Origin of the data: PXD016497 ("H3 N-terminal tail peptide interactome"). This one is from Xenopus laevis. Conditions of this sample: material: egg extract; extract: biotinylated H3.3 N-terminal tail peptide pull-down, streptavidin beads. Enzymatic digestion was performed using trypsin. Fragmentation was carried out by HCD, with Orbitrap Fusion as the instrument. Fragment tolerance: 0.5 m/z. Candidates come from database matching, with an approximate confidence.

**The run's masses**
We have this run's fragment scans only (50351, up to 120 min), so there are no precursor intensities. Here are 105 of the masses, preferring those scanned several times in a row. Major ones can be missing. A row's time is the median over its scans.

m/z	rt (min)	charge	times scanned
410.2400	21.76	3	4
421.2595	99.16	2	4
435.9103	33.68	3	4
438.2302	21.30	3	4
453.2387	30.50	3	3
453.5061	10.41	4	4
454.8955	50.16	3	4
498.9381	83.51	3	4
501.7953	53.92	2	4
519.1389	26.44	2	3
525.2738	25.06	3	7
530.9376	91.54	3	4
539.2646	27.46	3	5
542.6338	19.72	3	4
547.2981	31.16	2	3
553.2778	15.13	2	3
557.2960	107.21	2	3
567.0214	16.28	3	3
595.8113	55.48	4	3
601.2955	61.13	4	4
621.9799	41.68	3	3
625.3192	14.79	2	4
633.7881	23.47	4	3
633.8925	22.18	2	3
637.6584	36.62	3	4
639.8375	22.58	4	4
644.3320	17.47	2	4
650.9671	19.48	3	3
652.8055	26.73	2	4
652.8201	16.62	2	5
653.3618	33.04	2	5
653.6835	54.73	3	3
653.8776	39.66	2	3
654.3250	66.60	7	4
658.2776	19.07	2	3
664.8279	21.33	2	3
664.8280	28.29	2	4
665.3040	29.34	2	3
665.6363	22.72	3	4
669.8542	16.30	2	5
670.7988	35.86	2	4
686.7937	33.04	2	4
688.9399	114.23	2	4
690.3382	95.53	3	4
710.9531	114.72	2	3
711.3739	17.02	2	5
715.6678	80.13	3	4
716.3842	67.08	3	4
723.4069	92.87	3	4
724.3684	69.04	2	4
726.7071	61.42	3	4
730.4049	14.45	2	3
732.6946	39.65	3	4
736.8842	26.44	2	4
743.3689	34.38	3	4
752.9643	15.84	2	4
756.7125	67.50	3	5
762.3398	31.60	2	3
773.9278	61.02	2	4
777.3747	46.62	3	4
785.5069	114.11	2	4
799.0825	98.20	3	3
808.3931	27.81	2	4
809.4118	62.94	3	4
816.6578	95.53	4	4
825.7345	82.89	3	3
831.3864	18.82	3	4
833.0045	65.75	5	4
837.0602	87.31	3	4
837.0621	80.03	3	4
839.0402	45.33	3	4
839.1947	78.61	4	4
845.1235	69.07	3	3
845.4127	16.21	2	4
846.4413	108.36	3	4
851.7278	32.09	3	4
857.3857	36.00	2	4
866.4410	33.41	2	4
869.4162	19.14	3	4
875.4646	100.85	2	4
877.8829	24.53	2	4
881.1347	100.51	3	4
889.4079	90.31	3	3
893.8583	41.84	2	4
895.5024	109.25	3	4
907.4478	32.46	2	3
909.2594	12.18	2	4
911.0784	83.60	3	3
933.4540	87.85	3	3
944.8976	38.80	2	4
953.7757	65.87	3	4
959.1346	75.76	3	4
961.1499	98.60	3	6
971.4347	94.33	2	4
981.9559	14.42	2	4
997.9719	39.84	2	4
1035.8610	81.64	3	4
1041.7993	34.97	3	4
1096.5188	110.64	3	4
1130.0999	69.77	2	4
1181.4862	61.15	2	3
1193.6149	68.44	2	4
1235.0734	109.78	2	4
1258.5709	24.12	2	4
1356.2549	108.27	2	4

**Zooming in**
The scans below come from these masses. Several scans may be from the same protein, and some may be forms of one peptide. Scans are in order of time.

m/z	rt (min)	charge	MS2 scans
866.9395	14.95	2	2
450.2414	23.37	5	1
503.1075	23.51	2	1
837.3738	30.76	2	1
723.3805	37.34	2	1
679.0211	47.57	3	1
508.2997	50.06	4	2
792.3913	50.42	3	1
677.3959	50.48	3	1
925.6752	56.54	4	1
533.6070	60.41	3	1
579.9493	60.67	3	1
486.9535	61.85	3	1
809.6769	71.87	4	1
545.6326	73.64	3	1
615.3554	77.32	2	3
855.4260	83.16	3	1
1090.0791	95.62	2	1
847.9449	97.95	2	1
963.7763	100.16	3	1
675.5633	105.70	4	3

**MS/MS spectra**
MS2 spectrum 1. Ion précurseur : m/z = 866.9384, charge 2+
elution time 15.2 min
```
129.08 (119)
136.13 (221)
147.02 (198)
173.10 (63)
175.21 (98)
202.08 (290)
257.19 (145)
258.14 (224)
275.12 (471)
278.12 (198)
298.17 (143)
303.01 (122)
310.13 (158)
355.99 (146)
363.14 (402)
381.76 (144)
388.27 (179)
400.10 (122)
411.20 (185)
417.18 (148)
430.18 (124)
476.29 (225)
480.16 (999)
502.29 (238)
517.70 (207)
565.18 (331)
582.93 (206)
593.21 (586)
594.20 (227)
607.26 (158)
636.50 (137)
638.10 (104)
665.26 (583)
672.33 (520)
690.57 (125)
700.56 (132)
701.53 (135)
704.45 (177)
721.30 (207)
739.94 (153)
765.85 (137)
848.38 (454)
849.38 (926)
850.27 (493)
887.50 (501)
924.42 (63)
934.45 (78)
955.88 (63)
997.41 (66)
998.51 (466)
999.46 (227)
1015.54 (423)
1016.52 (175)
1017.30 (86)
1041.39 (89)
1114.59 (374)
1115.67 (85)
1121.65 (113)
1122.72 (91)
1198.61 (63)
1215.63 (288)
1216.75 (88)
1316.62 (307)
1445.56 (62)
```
Best match: NSSQTTVQGGTPVISEK 0.99
Protein: Serine/threonine-protein phosphatase 6 regulatory subunit 1 isoform X1 (ppp6r1.S, A0A8J0T7G9)
Marked peaks:
| m/z | ion |
|---|---|
| 672.33 | y6 |
| 887.50 | y9 |
| 998.51 | y10-NH3 |
| 1015.54 | y10 |
| 363.14 | y3 |
| 1114.59 | y11 |
| 1316.62 | y13 |
| 202.08 | b2 |
| 1215.63 | y12 |
| 999.46 | y10-NH3 isotope |
| 476.29 | y4 |
| 258.14 | y2-H2O |
| 147.02 | y1 |
| 1016.52 | y10 isotope |
| 417.18 | b4 |
| 400.10 | b4-NH3 |
| 129.08 | y1-H2O |
| 1216.75 | y12 isotope |
| 1115.67 | y11 isotope |
| 997.41 | y10-H2O |
| 1198.61 | y12-NH3 |

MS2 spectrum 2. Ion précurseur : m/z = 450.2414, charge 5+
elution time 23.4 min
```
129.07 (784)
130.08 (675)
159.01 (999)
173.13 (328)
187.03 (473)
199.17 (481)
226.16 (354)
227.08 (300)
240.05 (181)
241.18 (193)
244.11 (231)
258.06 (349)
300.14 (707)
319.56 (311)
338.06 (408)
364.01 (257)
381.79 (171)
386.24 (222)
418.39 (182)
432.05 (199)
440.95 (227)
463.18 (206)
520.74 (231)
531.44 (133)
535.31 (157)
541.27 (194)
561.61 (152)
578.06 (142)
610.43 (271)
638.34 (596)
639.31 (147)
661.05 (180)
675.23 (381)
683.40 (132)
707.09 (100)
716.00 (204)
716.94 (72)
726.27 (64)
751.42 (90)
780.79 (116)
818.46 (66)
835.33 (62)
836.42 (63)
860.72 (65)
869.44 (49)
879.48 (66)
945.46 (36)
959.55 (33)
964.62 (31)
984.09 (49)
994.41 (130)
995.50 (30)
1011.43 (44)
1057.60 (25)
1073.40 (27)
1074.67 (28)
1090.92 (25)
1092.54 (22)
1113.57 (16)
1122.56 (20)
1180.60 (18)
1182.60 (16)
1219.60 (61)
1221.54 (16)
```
Best match: LGELWAEQTPKDKLPHEQK 0.99
Protein: High mobility group protein B2 (XELAEV_18005411mg, A0A974DX93)
Marked peaks:
| m/z | ion |
|---|---|
| 159.01 | immonium W |
| 129.07 | y1-H2O |
| 300.14 | b3 |
| 638.34 | y5 |
| 319.56 | y5 2+ |
| 610.43 | y10 2+ |
| 386.24 | y3-H2O |
| 716.00 | y12-H2O 2+ |
| 541.27 | y4 |
| 661.05 | y11 2+ |
| 561.61 | y9 2+ |
| 639.31 | y5 isotope |
| 994.41 | y8 |
| 751.42 | y6 |
| 879.48 | y7 |
| 1219.60 | y10 |
| 1011.43 | b9-NH3 |
| 995.50 | y8 isotope |
| 1122.56 | y9 |

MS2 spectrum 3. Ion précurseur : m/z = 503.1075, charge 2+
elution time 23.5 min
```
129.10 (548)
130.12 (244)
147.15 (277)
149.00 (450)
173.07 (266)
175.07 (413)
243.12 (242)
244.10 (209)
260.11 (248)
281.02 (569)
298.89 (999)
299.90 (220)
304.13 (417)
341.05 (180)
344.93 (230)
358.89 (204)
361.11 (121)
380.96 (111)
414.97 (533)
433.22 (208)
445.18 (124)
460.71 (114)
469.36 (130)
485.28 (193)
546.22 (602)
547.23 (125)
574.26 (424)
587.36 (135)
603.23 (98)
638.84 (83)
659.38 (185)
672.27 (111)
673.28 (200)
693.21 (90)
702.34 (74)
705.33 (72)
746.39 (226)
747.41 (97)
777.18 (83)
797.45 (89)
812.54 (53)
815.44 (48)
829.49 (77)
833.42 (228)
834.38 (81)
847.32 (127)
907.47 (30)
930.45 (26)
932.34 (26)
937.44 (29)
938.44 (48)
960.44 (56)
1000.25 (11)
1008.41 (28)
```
Best match: not identified

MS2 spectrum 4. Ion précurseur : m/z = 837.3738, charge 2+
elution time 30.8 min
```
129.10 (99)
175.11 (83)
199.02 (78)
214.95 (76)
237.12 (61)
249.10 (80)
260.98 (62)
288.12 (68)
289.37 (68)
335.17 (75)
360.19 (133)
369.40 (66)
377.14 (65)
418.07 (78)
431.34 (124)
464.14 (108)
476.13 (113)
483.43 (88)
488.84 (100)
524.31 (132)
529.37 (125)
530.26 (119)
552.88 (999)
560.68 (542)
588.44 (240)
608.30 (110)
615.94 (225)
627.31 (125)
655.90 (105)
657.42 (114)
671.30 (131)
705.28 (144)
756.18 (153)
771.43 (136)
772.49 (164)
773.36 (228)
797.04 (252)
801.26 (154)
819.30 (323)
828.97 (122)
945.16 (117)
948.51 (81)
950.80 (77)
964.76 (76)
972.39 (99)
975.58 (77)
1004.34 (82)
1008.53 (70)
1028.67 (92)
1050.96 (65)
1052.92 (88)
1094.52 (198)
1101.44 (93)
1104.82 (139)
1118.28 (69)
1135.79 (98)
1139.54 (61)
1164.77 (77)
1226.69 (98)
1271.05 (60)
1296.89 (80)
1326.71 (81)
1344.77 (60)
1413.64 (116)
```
Best match: M[Oxidation]LSC[Trioxidation]AGADRLQTGMR 0.85
Protein: Rpl10-prov protein (rpl10.S, Q7ZXK4)
Marked peaks:
| m/z | ion |
|---|---|
| 552.88 | y10 2+ |
| 588.44 | y11 2+ |
| 705.28 | y6 |
| 1104.82 | y10 |
| 524.31 | y9 2+ |
| 627.31 | b6 |
| 431.34 | y7 2+ |
| 1413.64 | y13 |
| 464.14 | y4 |
| 488.84 | y8 2+ |
| 175.11 | y1 |
| 1326.71 | y12 |
| 288.12 | y2-H2O |
| 260.98 | b2 |

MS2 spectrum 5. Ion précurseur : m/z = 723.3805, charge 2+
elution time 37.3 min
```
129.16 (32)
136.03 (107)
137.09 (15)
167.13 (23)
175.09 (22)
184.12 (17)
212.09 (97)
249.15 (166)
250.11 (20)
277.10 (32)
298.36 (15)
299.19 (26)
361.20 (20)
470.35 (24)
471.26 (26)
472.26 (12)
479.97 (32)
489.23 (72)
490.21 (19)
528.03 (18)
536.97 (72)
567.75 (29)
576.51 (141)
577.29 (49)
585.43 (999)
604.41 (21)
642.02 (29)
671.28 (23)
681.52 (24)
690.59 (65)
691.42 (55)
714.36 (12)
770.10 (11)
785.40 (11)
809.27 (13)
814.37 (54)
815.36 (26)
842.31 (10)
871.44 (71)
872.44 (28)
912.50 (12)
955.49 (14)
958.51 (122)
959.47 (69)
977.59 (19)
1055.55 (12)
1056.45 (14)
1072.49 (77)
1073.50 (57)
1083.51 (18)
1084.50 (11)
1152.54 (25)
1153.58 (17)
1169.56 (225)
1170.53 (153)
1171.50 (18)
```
Best match: YIPNSGPLDKWR 0.99
Protein: Rpl10-prov protein (rpl10.S, Q7ZXK4)
Marked peaks:
| m/z | ion |
|---|---|
| 585.43 | y10 2+ |
| 1169.56 | y10 |
| 249.15 | a2 |
| 1170.53 | y10 isotope |
| 576.51 | y10-H2O 2+ |
| 958.51 | y8 |
| 1072.49 | y9 |
| 536.97 | y9 2+ |
| 489.23 | y3 |
| 871.44 | y7 |
| 959.47 | y8 isotope |
| 1073.50 | y9 isotope |
| 277.10 | b2 |
| 642.02 | y11 2+ |
| 872.44 | y7 isotope |
| 1152.54 | y10-NH3 |
| 175.09 | y1 |
| 604.41 | y4 |
| 361.20 | y2 |
| 490.21 | y3 isotope |
| 1153.58 | y10-NH3 isotope |

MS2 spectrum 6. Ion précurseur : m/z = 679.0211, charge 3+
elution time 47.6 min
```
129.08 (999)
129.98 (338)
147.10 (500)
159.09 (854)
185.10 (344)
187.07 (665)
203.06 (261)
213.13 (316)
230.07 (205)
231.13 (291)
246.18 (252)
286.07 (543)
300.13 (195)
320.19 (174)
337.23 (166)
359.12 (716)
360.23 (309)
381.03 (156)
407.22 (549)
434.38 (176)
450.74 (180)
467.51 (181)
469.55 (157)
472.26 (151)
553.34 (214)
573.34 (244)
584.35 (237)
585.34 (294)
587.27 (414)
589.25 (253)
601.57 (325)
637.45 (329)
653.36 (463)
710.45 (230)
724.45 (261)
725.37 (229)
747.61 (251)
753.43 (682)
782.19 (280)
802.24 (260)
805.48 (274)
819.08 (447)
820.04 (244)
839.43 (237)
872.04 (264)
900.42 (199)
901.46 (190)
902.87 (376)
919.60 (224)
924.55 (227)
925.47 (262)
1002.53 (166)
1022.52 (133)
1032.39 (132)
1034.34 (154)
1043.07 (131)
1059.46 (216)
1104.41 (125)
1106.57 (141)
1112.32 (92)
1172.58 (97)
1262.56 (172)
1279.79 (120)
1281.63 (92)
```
Best match: SVVLMSHLGRPDGVPMPDK 0.99
Protein: Phosphoglycerate kinase (pgk1.L, Q6DD48)
Marked peaks:
| m/z | ion |
|---|---|
| 129.08 | y1-H2O |
| 159.09 | a2 |
| 359.12 | y3 |
| 753.43 | y14 2+ |
| 187.07 | b2 |
| 286.07 | b3 |
| 147.10 | y1 |
| 819.08 | y15 2+ |
| 587.27 | y5 |
| 925.47 | y17 2+ |
| 589.25 | b11 2+ |
| 839.43 | a8 or b16 2+ |
| 924.55 | b9 |
| 450.74 | b13 3+ |
| 434.38 | b8 2+ |
| 472.26 | y4-H2O |
| 1281.63 | y12 |

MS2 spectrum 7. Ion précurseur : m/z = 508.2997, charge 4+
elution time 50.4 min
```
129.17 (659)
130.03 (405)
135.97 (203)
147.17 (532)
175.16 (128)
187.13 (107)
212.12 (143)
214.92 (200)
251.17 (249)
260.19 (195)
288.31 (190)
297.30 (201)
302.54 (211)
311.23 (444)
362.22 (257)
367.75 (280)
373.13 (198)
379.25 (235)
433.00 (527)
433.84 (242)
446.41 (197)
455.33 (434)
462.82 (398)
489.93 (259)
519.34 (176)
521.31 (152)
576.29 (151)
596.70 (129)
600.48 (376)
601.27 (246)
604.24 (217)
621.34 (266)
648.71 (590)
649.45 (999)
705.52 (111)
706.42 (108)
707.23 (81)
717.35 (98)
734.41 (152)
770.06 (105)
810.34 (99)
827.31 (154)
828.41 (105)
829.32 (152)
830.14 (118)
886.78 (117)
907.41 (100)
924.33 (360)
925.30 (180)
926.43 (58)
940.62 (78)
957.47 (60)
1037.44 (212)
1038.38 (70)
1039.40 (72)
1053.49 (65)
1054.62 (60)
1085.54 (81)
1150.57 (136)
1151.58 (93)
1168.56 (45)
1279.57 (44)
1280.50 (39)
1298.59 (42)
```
Best match: KIHIELPNEQARLDILK 0.99
Protein: 26S proteasome regulatory subunit 10B (psmc6.L, A0A1L8F9T2)
Marked peaks:
| m/z | ion |
|---|---|
| 129.17 | y1-H2O |
| 648.71 | y11 2+ |
| 147.17 | y1 |
| 433.00 | y11 3+ |
| 311.23 | b5 2+ |
| 600.48 | y10 2+ |
| 367.75 | b6 2+ |
| 621.34 | b5 |
| 362.22 | b3-NH3 |
| 379.25 | b3 |
| 604.24 | b5-NH3 |
| 373.13 | y3 |
| 260.19 | y2 |
| 829.32 | b14 2+ |
| 734.41 | b6 |
| 705.52 | y12 2+ |
| 187.13 | y3 2+ |
| 770.06 | y13 2+ |
| 717.35 | b6-NH3 |
| 1085.54 | y9 |
| 1279.57 | y11-NH3 |
| 1280.50 | y11-NH3 isotope |

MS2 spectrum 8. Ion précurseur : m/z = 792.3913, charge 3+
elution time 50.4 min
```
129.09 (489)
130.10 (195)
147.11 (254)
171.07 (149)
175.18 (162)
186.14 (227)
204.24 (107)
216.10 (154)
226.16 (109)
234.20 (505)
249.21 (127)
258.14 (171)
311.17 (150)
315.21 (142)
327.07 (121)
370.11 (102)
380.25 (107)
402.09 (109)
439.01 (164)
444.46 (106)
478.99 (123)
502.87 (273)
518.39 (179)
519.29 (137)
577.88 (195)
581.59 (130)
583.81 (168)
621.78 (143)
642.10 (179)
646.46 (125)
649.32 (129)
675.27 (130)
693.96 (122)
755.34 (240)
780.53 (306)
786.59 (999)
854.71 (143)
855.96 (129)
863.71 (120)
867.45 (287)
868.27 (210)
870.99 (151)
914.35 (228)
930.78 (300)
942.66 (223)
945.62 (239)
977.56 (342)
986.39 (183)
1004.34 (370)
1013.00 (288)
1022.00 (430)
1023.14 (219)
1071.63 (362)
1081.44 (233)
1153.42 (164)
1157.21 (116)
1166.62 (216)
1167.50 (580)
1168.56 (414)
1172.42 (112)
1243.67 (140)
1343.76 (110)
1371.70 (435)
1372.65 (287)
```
Best match: [Acetyl]-SGQSITDRITAAQHSMTGSAVSK 0.99
Protein: Phosphatidylinositol-binding clathrin assembly protein (picalm.L, A0A8J1MCG4)
Marked peaks:
| m/z | ion |
|---|---|
| 786.59 | p-H2O 3+ |
| 234.20 | y2 |
| 129.09 | y1-H2O |
| 1371.70 | b13 |
| 1022.00 | b20 2+ |
| 1004.34 | y10 |
| 1071.63 | b21 2+ |
| 977.56 | b19-H2O 2+ |
| 780.53 | y8 |
| 930.78 | y18 2+ |
| 1013.00 | b20-H2O 2+ |
| 867.45 | y9 |
| 1372.65 | b13 isotope |
| 502.87 | y10 2+ |
| 147.11 | y1 |
| 755.34 | b14 2+ |
| 914.35 | b17 2+ |
| 577.88 | b11-H2O 2+ |
| 986.39 | b19 2+ |
| 315.21 | b3 or y3-H2O |
| 1243.67 | b12 |
| 649.32 | y7 |
| 402.09 | b4 or y12 3+ |
| 444.46 | b8 2+ |

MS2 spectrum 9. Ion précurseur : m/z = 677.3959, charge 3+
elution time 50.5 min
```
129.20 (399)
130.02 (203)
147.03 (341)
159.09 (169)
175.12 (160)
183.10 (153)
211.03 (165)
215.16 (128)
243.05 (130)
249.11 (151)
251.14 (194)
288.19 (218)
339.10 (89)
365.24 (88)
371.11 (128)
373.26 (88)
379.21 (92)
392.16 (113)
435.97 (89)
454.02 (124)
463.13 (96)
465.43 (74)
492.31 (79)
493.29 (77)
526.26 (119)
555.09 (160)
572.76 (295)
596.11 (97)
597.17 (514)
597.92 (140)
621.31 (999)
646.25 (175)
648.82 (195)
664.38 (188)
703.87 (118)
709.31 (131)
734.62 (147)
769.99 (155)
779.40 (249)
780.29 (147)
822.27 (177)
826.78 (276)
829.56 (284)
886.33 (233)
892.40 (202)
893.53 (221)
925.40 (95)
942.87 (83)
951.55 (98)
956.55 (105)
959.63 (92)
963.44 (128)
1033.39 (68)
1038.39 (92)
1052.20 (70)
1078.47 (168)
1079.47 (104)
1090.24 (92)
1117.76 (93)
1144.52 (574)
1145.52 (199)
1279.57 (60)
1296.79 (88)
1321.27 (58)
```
The same neutral mass as scan 7, in a different charge state and at about the same time. Shared peaks include scan 7's b3, b5, b6, b14 2+, y1, y3, y11 2+ and y13 2+.
Best match: KIHIELPNEQARLDILK 0.99
Protein: 26S proteasome regulatory subunit 10B (psmc6.L, A0A1L8F9T2)
Marked peaks:
| m/z | ion |
|---|---|
| 621.31 | b5 |
| 597.17 | y15 3+ |
| 129.20 | y1-H2O |
| 147.03 | y1 |
| 829.56 | b14 2+ |
| 826.78 | y14 2+ |
| 886.33 | b15 2+ or y15-H2O 2+ |
| 648.82 | y11 2+ |
| 769.99 | y13 2+ |
| 734.62 | b6 |
| 956.55 | y8 |
| 951.55 | y16 2+ |
| 379.21 | b3 |
| 1296.79 | y11 |
| 373.26 | y3 |
| 942.87 | b16 2+ or y16-H2O 2+ |
| 492.31 | b4 |
| 1279.57 | y11-NH3 |

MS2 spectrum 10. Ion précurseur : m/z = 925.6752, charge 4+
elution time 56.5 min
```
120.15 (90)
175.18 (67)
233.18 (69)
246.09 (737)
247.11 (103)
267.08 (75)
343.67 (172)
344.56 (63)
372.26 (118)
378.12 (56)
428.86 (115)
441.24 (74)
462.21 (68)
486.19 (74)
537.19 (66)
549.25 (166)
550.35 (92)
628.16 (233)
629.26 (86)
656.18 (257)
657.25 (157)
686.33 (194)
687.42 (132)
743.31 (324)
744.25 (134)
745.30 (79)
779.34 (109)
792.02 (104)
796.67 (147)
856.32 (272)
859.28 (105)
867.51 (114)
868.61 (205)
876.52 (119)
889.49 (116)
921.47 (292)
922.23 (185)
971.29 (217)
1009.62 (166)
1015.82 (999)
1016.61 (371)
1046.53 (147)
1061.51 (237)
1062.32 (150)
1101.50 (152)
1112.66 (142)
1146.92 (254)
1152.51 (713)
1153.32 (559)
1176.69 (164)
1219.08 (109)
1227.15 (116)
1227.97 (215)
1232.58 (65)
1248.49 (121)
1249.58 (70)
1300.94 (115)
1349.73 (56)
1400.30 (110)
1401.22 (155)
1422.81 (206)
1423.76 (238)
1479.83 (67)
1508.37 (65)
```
Best match: FLEEHPGGEEVLREQAGGDATETFEDIGHSTDAR 0.90
Protein: Cytochrome b5 (cyb5a.L, Q6DE13)
Marked peaks:
| m/z | ion |
|---|---|
| 1015.82 | y29 3+ |
| 246.09 | y2 |
| 1152.51 | b32 3+ |
| 743.31 | y7 |
| 921.47 | p-H2O 4+ |
| 856.32 | y8 |
| 656.18 | b5 |
| 1061.51 | b20 2+ |
| 971.29 | y9 |
| 1422.81 | b26 2+ |
| 686.33 | y6 |
| 343.67 | y6 2+ |
| 549.25 | y5 |
| 1176.69 | b22 2+ |
| 744.25 | y7 isotope |
| 372.26 | y7 2+ or b3-H2O |
| 1227.15 | b23 2+ |
| 1300.94 | b24 2+ |
| 428.86 | y8 2+ |
| 859.28 | y24 3+ |
| 486.19 | y9 2+ |
| 233.18 | a2 |
| 462.21 | y4 |
| 175.18 | y1 |

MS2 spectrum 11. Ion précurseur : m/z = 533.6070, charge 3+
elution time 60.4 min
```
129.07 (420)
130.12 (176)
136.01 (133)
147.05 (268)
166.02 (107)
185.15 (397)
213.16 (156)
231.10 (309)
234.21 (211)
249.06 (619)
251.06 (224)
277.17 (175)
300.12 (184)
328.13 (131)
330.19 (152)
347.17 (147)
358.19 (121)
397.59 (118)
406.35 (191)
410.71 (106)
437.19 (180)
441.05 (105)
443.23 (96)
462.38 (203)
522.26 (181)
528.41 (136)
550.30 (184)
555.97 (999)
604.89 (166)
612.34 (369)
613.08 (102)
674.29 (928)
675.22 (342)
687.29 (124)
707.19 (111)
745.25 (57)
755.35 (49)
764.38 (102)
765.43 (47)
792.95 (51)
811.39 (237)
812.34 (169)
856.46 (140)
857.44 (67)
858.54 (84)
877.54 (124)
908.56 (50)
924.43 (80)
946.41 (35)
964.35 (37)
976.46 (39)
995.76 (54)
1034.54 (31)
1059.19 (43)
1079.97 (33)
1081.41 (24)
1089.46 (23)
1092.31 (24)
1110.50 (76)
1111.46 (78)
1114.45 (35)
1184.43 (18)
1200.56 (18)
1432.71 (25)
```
Best match: EFVIGELHPDDLSK 0.99
Protein: Cytochrome b5 (cyb5a.L, Q6DE13)
Marked peaks:
| m/z | ion |
|---|---|
| 555.97 | y10 2+ |
| 674.29 | y6 |
| 249.06 | a2 |
| 129.07 | y1-H2O |
| 612.34 | y11 2+ |
| 147.05 | y1 |
| 811.39 | y7 |
| 234.21 | y2 |
| 462.38 | y4 |
| 406.35 | y7 2+ |
| 277.17 | b2 |
| 330.19 | y3-NH3 |
| 347.17 | y3 |
| 358.19 | b3-H2O |
| 924.43 | y8 |
| 1110.50 | y10 |

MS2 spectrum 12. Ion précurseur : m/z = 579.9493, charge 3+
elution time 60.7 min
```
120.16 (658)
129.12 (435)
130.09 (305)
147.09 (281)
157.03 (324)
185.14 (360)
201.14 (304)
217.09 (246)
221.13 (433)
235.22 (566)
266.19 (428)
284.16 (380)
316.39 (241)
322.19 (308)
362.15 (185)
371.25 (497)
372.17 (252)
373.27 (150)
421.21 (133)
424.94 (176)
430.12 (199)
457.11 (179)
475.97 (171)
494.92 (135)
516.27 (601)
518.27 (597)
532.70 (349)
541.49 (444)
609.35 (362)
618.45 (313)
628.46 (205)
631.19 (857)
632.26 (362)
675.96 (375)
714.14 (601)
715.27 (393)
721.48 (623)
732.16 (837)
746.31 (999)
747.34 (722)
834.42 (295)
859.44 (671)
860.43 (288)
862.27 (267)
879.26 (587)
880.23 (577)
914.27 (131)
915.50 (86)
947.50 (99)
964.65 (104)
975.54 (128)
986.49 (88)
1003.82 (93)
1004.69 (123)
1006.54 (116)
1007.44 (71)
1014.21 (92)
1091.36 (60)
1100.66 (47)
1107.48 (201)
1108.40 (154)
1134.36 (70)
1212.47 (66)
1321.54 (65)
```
Best match: KEEEDTFLDLFSHK 0.99
Protein: a variant or close relative of KH domain-containing, RNA-binding, signal transduction-associated protein 1 (XELAEV_18015216mg, A0A974HVR4)
Marked peaks:
| m/z | ion |
|---|---|
| 746.31 | y6 |
| 631.19 | y5 or b5 |
| 732.16 | b6 |
| 859.44 | y7 |
| 120.16 | immonium F |
| 516.27 | b4 |
| 518.27 | y4 |
| 879.26 | b7 |
| 371.25 | y3 |
| 129.12 | y1-H2O |
| 266.19 | y2-H2O |
| 284.16 | y2 |
| 860.43 | y7 isotope |
| 147.09 | y1 |
| 862.27 | b7-NH3 |
| 316.39 | b5 2+ or y5 2+ |
| 1107.48 | b9 or y9 |
| 430.12 | y7 2+ |
| 494.92 | y8-H2O 2+ |
| 421.21 | y7-H2O 2+ |
| 1006.54 | y8 |
| 1007.44 | y8 isotope |

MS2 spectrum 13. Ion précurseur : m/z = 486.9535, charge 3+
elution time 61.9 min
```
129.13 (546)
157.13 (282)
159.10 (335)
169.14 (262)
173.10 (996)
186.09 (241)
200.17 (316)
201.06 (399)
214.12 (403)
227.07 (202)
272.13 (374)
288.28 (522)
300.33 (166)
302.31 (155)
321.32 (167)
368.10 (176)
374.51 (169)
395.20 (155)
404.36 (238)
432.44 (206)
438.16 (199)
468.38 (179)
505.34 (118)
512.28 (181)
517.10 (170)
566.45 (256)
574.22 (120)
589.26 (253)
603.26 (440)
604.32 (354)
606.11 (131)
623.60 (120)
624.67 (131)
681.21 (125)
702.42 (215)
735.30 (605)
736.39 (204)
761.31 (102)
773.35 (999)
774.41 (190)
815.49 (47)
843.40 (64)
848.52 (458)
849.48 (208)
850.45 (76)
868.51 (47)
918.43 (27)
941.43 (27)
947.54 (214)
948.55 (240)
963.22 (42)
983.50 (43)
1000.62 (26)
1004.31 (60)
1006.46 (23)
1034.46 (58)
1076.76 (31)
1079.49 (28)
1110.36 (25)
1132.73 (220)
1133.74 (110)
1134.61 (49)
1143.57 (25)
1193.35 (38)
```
Best match: VNIGQVIMSIRTK 0.99
Protein: Rpl10-prov protein (rpl10.S, Q7ZXK4)
Marked peaks:
| m/z | ion |
|---|---|
| 735.30 | y6 |
| 129.13 | y1-H2O |
| 848.52 | y7 |
| 214.12 | b2 |
| 186.09 | a2 |
| 404.36 | y3 |
| 1132.73 | y10 |
| 947.54 | y8 |
| 849.48 | y7 isotope |
| 736.39 | y6 isotope |
| 512.28 | b5 |
| 368.10 | y6 2+ |
| 517.10 | y4 |
| 623.60 | y11 2+ |
| 1133.74 | y10 isotope |

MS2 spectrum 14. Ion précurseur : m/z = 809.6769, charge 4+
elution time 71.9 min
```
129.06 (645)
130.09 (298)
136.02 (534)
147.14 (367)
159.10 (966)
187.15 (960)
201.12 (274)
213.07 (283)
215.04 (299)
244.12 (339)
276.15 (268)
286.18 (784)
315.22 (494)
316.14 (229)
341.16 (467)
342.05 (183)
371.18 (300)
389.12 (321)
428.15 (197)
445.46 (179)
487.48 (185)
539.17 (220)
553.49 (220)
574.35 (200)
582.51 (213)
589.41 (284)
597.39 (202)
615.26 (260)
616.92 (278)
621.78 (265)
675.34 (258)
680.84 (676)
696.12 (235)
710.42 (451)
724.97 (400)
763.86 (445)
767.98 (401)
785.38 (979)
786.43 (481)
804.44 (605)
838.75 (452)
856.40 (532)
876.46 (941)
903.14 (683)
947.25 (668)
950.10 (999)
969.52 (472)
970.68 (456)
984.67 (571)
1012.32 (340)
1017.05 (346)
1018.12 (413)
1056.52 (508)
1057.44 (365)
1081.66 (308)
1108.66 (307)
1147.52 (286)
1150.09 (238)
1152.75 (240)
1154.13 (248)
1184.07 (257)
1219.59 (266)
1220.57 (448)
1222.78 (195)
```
Relative to scan 6, the neutral mass is about 1200.64 Da heavier. Shared peaks include scan 6's b2, b3 and y1.
Best match: SVVLMSHLGRPDGVPMPDKYSLAPVAEELK 0.99
Protein: a variant or close relative of Phosphoglycerate kinase (pgk1.L, Q6DD48)
Marked peaks:
| m/z | ion |
|---|---|
| 950.10 | b27 3+ |
| 785.38 | y7 |
| 159.10 | a2 |
| 187.15 | b2 |
| 286.18 | b3 |
| 903.14 | y25 3+ |
| 129.06 | y1-H2O |
| 136.02 | immonium Y |
| 856.40 | y8 |
| 1056.52 | y10 |
| 786.43 | y7 isotope |
| 969.52 | y9 |
| 838.75 | b16 2+ |
| 724.97 | b14 2+ |
| 147.14 | y1 |
| 1057.44 | y10 isotope |
| 389.12 | y3 |
| 1147.52 | y21-H2O 2+ |
| 589.41 | b11 2+ or y5 |
| 1219.59 | y11 |
| 675.34 | b13 2+ |

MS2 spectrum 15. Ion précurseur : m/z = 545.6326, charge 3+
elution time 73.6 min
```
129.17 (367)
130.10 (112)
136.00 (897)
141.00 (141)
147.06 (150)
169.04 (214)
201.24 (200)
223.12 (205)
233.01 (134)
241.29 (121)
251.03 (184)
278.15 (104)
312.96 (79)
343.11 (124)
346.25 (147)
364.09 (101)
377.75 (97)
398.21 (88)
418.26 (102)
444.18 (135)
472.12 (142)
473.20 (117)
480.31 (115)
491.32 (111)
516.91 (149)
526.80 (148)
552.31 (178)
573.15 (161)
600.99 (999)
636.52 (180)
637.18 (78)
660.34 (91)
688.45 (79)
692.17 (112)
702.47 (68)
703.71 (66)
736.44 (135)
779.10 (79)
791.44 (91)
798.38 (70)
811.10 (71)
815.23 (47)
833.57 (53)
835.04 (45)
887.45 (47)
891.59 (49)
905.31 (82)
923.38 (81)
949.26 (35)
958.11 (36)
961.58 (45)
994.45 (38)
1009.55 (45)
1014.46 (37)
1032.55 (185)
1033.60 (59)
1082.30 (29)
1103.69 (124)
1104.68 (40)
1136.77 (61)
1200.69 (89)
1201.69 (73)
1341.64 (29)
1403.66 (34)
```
Best match: YSLAPAAEELKALMK 0.99
Protein: Phosphoglycerate kinase (pgk1.L, Q6DD48)
Marked peaks:
| m/z | ion |
|---|---|
| 600.99 | y11 2+ |
| 136.00 | immonium Y |
| 129.17 | y1-H2O |
| 223.12 | a2 |
| 1032.55 | y9 |
| 251.03 | b2 |
| 636.52 | y12 2+ |
| 552.31 | y10 2+ |
| 147.06 | y1 |
| 516.91 | y9 2+ |
| 346.25 | b3-H2O |
| 444.18 | y4-H2O |
| 233.01 | b2-H2O |
| 1103.69 | y10 |
| 491.32 | y14 3+ |
| 278.15 | y2 |
| 364.09 | b3 |
| 1200.69 | y11 |
| 1201.69 | y11 isotope |
| 1033.60 | y9 isotope |
| 961.58 | y8 |
| 1104.68 | y10 isotope |
| 1014.46 | y9-H2O |

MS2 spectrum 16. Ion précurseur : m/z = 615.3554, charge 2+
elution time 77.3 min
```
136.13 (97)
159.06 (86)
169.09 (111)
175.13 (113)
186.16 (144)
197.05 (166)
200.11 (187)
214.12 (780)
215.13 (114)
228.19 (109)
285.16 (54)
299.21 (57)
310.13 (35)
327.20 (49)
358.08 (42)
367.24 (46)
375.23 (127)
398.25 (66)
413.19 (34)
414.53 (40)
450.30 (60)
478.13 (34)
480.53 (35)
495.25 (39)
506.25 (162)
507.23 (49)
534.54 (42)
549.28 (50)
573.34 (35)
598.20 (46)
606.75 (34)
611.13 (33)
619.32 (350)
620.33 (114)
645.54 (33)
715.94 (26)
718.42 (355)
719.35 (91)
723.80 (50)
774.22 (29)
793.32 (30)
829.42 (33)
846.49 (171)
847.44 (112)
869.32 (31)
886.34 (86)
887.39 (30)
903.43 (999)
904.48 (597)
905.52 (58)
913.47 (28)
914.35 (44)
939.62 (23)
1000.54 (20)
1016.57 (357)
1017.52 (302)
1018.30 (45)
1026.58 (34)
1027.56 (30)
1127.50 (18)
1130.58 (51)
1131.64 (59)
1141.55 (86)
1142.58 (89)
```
Relative to scan 13, this peptide measures about 229.14 Da lighter. Shared peaks include scan 13's b2. Shifted by that mass: scan 13's y3 to 175.13 (y1 here), y6 to 506.25 (y4 here), y7 to 619.32 (y5 here), y8 to 718.42 (y6 here), y10 to 903.43 (y8 here).
Best match: VNIGQVIMSIR 0.99
Protein: Rpl10-prov protein (rpl10.S, Q7ZXK4)
Marked peaks:
| m/z | ion |
|---|---|
| 903.43 | y8 |
| 214.12 | b2 |
| 904.48 | y8 isotope |
| 1016.57 | y9 |
| 718.42 | y6 |
| 619.32 | y5 |
| 846.49 | y7 |
| 197.05 | b2-NH3 |
| 506.25 | y4 |
| 186.16 | a2 |
| 375.23 | y3 |
| 620.33 | y5 isotope |
| 175.13 | y1 |
| 847.44 | y7 isotope |
| 719.35 | y6 isotope |
| 299.21 | a3 |
| 1130.58 | y10 |
| 507.23 | y4 isotope |
| 327.20 | b3 |
| 367.24 | b4-NH3 |
| 495.25 | b5-NH3 |
| 829.42 | y7-NH3 |

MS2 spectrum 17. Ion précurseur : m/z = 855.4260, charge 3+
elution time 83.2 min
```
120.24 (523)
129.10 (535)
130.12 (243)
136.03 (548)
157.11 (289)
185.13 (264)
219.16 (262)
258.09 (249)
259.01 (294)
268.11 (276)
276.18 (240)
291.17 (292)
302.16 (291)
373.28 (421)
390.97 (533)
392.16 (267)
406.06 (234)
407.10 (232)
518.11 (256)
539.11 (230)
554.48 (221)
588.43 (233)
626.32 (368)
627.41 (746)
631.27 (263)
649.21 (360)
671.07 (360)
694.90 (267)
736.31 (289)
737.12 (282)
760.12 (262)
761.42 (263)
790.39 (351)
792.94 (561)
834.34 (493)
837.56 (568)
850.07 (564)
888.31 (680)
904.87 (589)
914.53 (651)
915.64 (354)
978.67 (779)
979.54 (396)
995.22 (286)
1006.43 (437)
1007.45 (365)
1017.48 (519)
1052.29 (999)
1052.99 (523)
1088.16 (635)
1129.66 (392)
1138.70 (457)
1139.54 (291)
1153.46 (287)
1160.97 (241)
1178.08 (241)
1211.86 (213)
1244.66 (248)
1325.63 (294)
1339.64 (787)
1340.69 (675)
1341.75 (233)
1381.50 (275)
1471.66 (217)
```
Best match: AAFTAFEEINMPLLKQENPNMR 0.99
Protein: Coiled-coil domain-containing protein 124-B (ccdc124-b, Q6DD17)
Marked peaks:
| m/z | ion |
|---|---|
| 1052.29 | y17 2+ |
| 1339.64 | y11 |
| 978.67 | y16 2+ |
| 888.31 | y7 |
| 1340.69 | y11 isotope |
| 792.94 | y13 2+ |
| 390.97 | b4 |
| 120.24 | immonium F |
| 1129.66 | y9 |
| 259.01 | y4 2+ |
| 736.31 | y12 2+ |
| 157.11 | y1-H2O |
| 631.27 | y5 |
| 760.12 | y6 |
| 1211.86 | y20 2+ |

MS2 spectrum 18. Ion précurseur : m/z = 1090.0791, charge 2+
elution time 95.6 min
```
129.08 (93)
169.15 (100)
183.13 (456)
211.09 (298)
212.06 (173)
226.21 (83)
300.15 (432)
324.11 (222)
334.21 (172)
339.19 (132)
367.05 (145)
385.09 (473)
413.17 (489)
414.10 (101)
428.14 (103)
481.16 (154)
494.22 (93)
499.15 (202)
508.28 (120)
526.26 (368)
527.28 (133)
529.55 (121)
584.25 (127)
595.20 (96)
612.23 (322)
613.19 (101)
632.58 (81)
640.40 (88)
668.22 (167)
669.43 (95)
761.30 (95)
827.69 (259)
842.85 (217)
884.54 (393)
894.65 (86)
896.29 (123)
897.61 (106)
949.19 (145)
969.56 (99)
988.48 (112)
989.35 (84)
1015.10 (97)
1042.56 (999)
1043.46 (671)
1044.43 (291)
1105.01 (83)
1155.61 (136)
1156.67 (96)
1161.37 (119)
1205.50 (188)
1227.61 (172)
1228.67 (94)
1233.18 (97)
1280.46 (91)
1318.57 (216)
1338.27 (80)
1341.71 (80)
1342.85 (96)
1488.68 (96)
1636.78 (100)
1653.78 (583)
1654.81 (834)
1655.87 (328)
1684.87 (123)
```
Best match: SDPILPNTDAIPLAESAVLDK 0.90
Protein: MGC82778 protein (znrd2.L, Q6GNI8)
Marked peaks:
| m/z | ion |
|---|---|
| 1042.56 | y10 |
| 1043.46 | y10 isotope |
| 1653.78 | y16 |
| 413.17 | b4 |
| 385.09 | a4 |
| 300.15 | b3 |
| 526.26 | b5 |
| 827.69 | y16 2+ |
| 1155.61 | y11 |
| 508.28 | b5-H2O |
| 414.10 | b4 isotope |
| 1636.78 | y16-NH3 |
| 1156.67 | y11 isotope |
| 761.30 | y7 |
| 129.08 | y1-H2O |
| 1341.71 | y13 |

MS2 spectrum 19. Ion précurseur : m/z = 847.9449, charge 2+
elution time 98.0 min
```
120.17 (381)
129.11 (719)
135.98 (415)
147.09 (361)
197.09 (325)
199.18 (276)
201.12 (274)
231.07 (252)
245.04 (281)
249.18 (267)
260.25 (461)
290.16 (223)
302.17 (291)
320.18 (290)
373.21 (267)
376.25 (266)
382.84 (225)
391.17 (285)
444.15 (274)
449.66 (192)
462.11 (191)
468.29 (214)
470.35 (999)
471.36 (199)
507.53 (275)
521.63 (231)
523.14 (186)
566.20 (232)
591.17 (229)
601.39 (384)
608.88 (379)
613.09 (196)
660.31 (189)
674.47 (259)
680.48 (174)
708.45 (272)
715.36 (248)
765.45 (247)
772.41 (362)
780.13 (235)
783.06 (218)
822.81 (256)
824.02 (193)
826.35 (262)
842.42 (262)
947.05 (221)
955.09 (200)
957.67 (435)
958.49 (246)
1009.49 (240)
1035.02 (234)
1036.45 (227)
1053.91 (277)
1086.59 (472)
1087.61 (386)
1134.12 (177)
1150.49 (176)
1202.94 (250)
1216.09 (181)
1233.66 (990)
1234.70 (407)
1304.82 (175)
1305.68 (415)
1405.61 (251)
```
Compared with scan 17, this peptide measures about 869.38 Da lighter. Recurring here: scan 17's b4. Moved by the same mass: that scan's y9 to 260.25 (y2 here), y11 to 470.35 (y4 here).
Best match: AAFTAFEEINMPLLK 0.99
Protein: Coiled-coil domain-containing protein 124-B (ccdc124-b, Q6DD17)
Marked peaks:
| m/z | ion |
|---|---|
| 470.35 | y4 |
| 1233.66 | y10 |
| 129.11 | y1-H2O |
| 1086.59 | y9 |
| 260.25 | y2 |
| 957.67 | y8 |
| 1234.70 | y10 isotope |
| 1087.61 | y9 isotope |
| 601.39 | y5 |
| 120.17 | immonium F |
| 147.09 | y1 |
| 391.17 | b4 |
| 444.15 | b5-H2O |
| 373.21 | b4-H2O or y3 |
| 1405.61 | y12 |
| 715.36 | y6 |
| 958.49 | y8 isotope |
| 290.16 | b3 |
| 471.36 | y4 isotope |
| 462.11 | b5 |
| 1304.82 | y11 |

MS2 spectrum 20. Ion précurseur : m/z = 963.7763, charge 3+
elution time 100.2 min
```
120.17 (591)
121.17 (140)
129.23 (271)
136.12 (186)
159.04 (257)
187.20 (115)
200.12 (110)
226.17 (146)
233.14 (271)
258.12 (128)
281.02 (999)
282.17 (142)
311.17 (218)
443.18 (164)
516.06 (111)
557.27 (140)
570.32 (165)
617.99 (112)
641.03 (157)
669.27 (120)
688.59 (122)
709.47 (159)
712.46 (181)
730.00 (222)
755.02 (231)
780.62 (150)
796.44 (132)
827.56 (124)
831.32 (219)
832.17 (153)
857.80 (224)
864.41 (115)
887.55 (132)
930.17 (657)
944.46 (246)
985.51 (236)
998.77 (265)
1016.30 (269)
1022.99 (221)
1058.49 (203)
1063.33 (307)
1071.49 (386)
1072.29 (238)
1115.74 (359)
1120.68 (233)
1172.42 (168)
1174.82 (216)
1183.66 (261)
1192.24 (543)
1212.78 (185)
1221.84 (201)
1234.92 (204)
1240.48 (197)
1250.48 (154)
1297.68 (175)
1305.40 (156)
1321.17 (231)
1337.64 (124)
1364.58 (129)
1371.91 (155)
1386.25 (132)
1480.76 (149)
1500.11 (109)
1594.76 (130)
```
Best match: WANANEGGSEPVNLLAEDRDEDLLFD 0.90
Protein: V-type proton ATPase subunit D (XELAEV_18040150mg, A0A974C902)
Marked peaks:
| m/z | ion |
|---|---|
| 281.02 | y2 |
| 120.17 | immonium F |
| 1192.24 | b22 2+ |
| 1016.30 | b10 |
| 159.04 | immonium W |
| 443.18 | b4 |
| 1305.40 | b24 2+ |
| 557.27 | b5 |
| 887.55 | b9 |
| 258.12 | b2 |
| 1337.64 | y11 |
| 669.27 | b6-NH3 or y11 2+ |

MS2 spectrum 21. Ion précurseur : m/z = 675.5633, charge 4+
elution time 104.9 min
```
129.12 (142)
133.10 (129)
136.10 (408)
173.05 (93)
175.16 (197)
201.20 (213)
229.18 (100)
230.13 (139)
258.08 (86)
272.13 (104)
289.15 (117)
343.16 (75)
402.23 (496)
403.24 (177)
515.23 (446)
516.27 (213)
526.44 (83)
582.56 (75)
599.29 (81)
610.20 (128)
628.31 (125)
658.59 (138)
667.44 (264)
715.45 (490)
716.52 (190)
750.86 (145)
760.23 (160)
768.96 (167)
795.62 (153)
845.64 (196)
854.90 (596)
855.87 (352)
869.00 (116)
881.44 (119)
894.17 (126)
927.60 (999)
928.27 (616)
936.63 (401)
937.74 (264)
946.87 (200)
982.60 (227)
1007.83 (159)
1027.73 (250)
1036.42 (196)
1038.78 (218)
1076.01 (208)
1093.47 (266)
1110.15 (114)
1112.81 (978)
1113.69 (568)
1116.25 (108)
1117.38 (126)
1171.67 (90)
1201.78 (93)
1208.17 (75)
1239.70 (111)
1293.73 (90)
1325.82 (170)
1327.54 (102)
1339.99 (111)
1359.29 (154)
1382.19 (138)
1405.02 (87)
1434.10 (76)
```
Best match: unassigned

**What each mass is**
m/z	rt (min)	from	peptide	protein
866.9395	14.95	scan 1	NSSQTTVQGGTPVISEK	ppp6r1.S
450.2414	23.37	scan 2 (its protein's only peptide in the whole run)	LGELWAEQTPKDKLPHEQK	High mobility group protein B2 (A0A974DX93) (rests on one peptide)
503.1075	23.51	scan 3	unknown	-
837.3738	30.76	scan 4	M[Oxidation]LSC[Trioxidation]AGADRLQTGMR	rpl10.S
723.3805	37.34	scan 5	YIPNSGPLDKWR	rpl10.S
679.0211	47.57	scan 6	SVVLMSHLGRPDGVPMPDK	pgk1.L
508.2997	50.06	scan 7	KIHIELPNEQARLDILK	psmc6.L
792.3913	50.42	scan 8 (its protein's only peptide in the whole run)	[Acetyl]-SGQSITDRITAAQHSMTGSAVSK	picalm.L (rests on one peptide)
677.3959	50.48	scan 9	KIHIELPNEQARLDILK	psmc6.L
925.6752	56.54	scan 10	FLEEHPGGEEVLREQAGGDATETFEDIGHSTDAR	cyb5a.L
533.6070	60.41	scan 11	EFVIGELHPDDLSK	cyb5a.L
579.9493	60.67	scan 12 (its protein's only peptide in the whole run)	KEEEDTFLDLFSHK	a variant or close relative of KH domain-containing, RNA-binding, signal transduction-associated protein 1 (A0A974HVR4) (rests on one peptide)
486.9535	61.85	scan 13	VNIGQVIMSIRTK	rpl10.S
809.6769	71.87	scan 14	SVVLMSHLGRPDGVPMPDKYSLAPVAEELK	a variant or close relative of pgk1.L
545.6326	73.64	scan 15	YSLAPAAEELKALMK	pgk1.L
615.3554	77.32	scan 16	VNIGQVIMSIR	rpl10.S
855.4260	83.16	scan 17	AAFTAFEEINMPLLKQENPNMR	ccdc124-b
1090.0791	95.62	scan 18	SDPILPNTDAIPLAESAVLDK	znrd2.L
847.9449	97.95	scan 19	AAFTAFEEINMPLLK	ccdc124-b
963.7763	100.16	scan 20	WANANEGGSEPVNLLAEDRDEDLLFD	V-type proton ATPase subunit D (A0A974C902)
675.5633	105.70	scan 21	unknown	-

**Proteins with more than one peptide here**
- Scans 4, 5, 13 and 16: 4 peptides of Rpl10-prov protein (rpl10.S, Q7ZXK4). These scans cover residues 102-116, 129-141 and 199-210 of its 215 residues.
- Scans 6, 14 and 15: 3 peptides of Phosphoglycerate kinase (pgk1.L, Q6DD48) or of its close relatives.
- Scans 10 and 11: 2 peptides of Cytochrome b5 (cyb5a.L, Q6DE13). These scans cover residues 38-71 and 76-89 of its 132 residues.
- Scans 17 and 19: 2 peptides of Coiled-coil domain-containing protein 124-B (ccdc124-b, Q6DD17). These scans cover residues 166-187 of its 217 residues.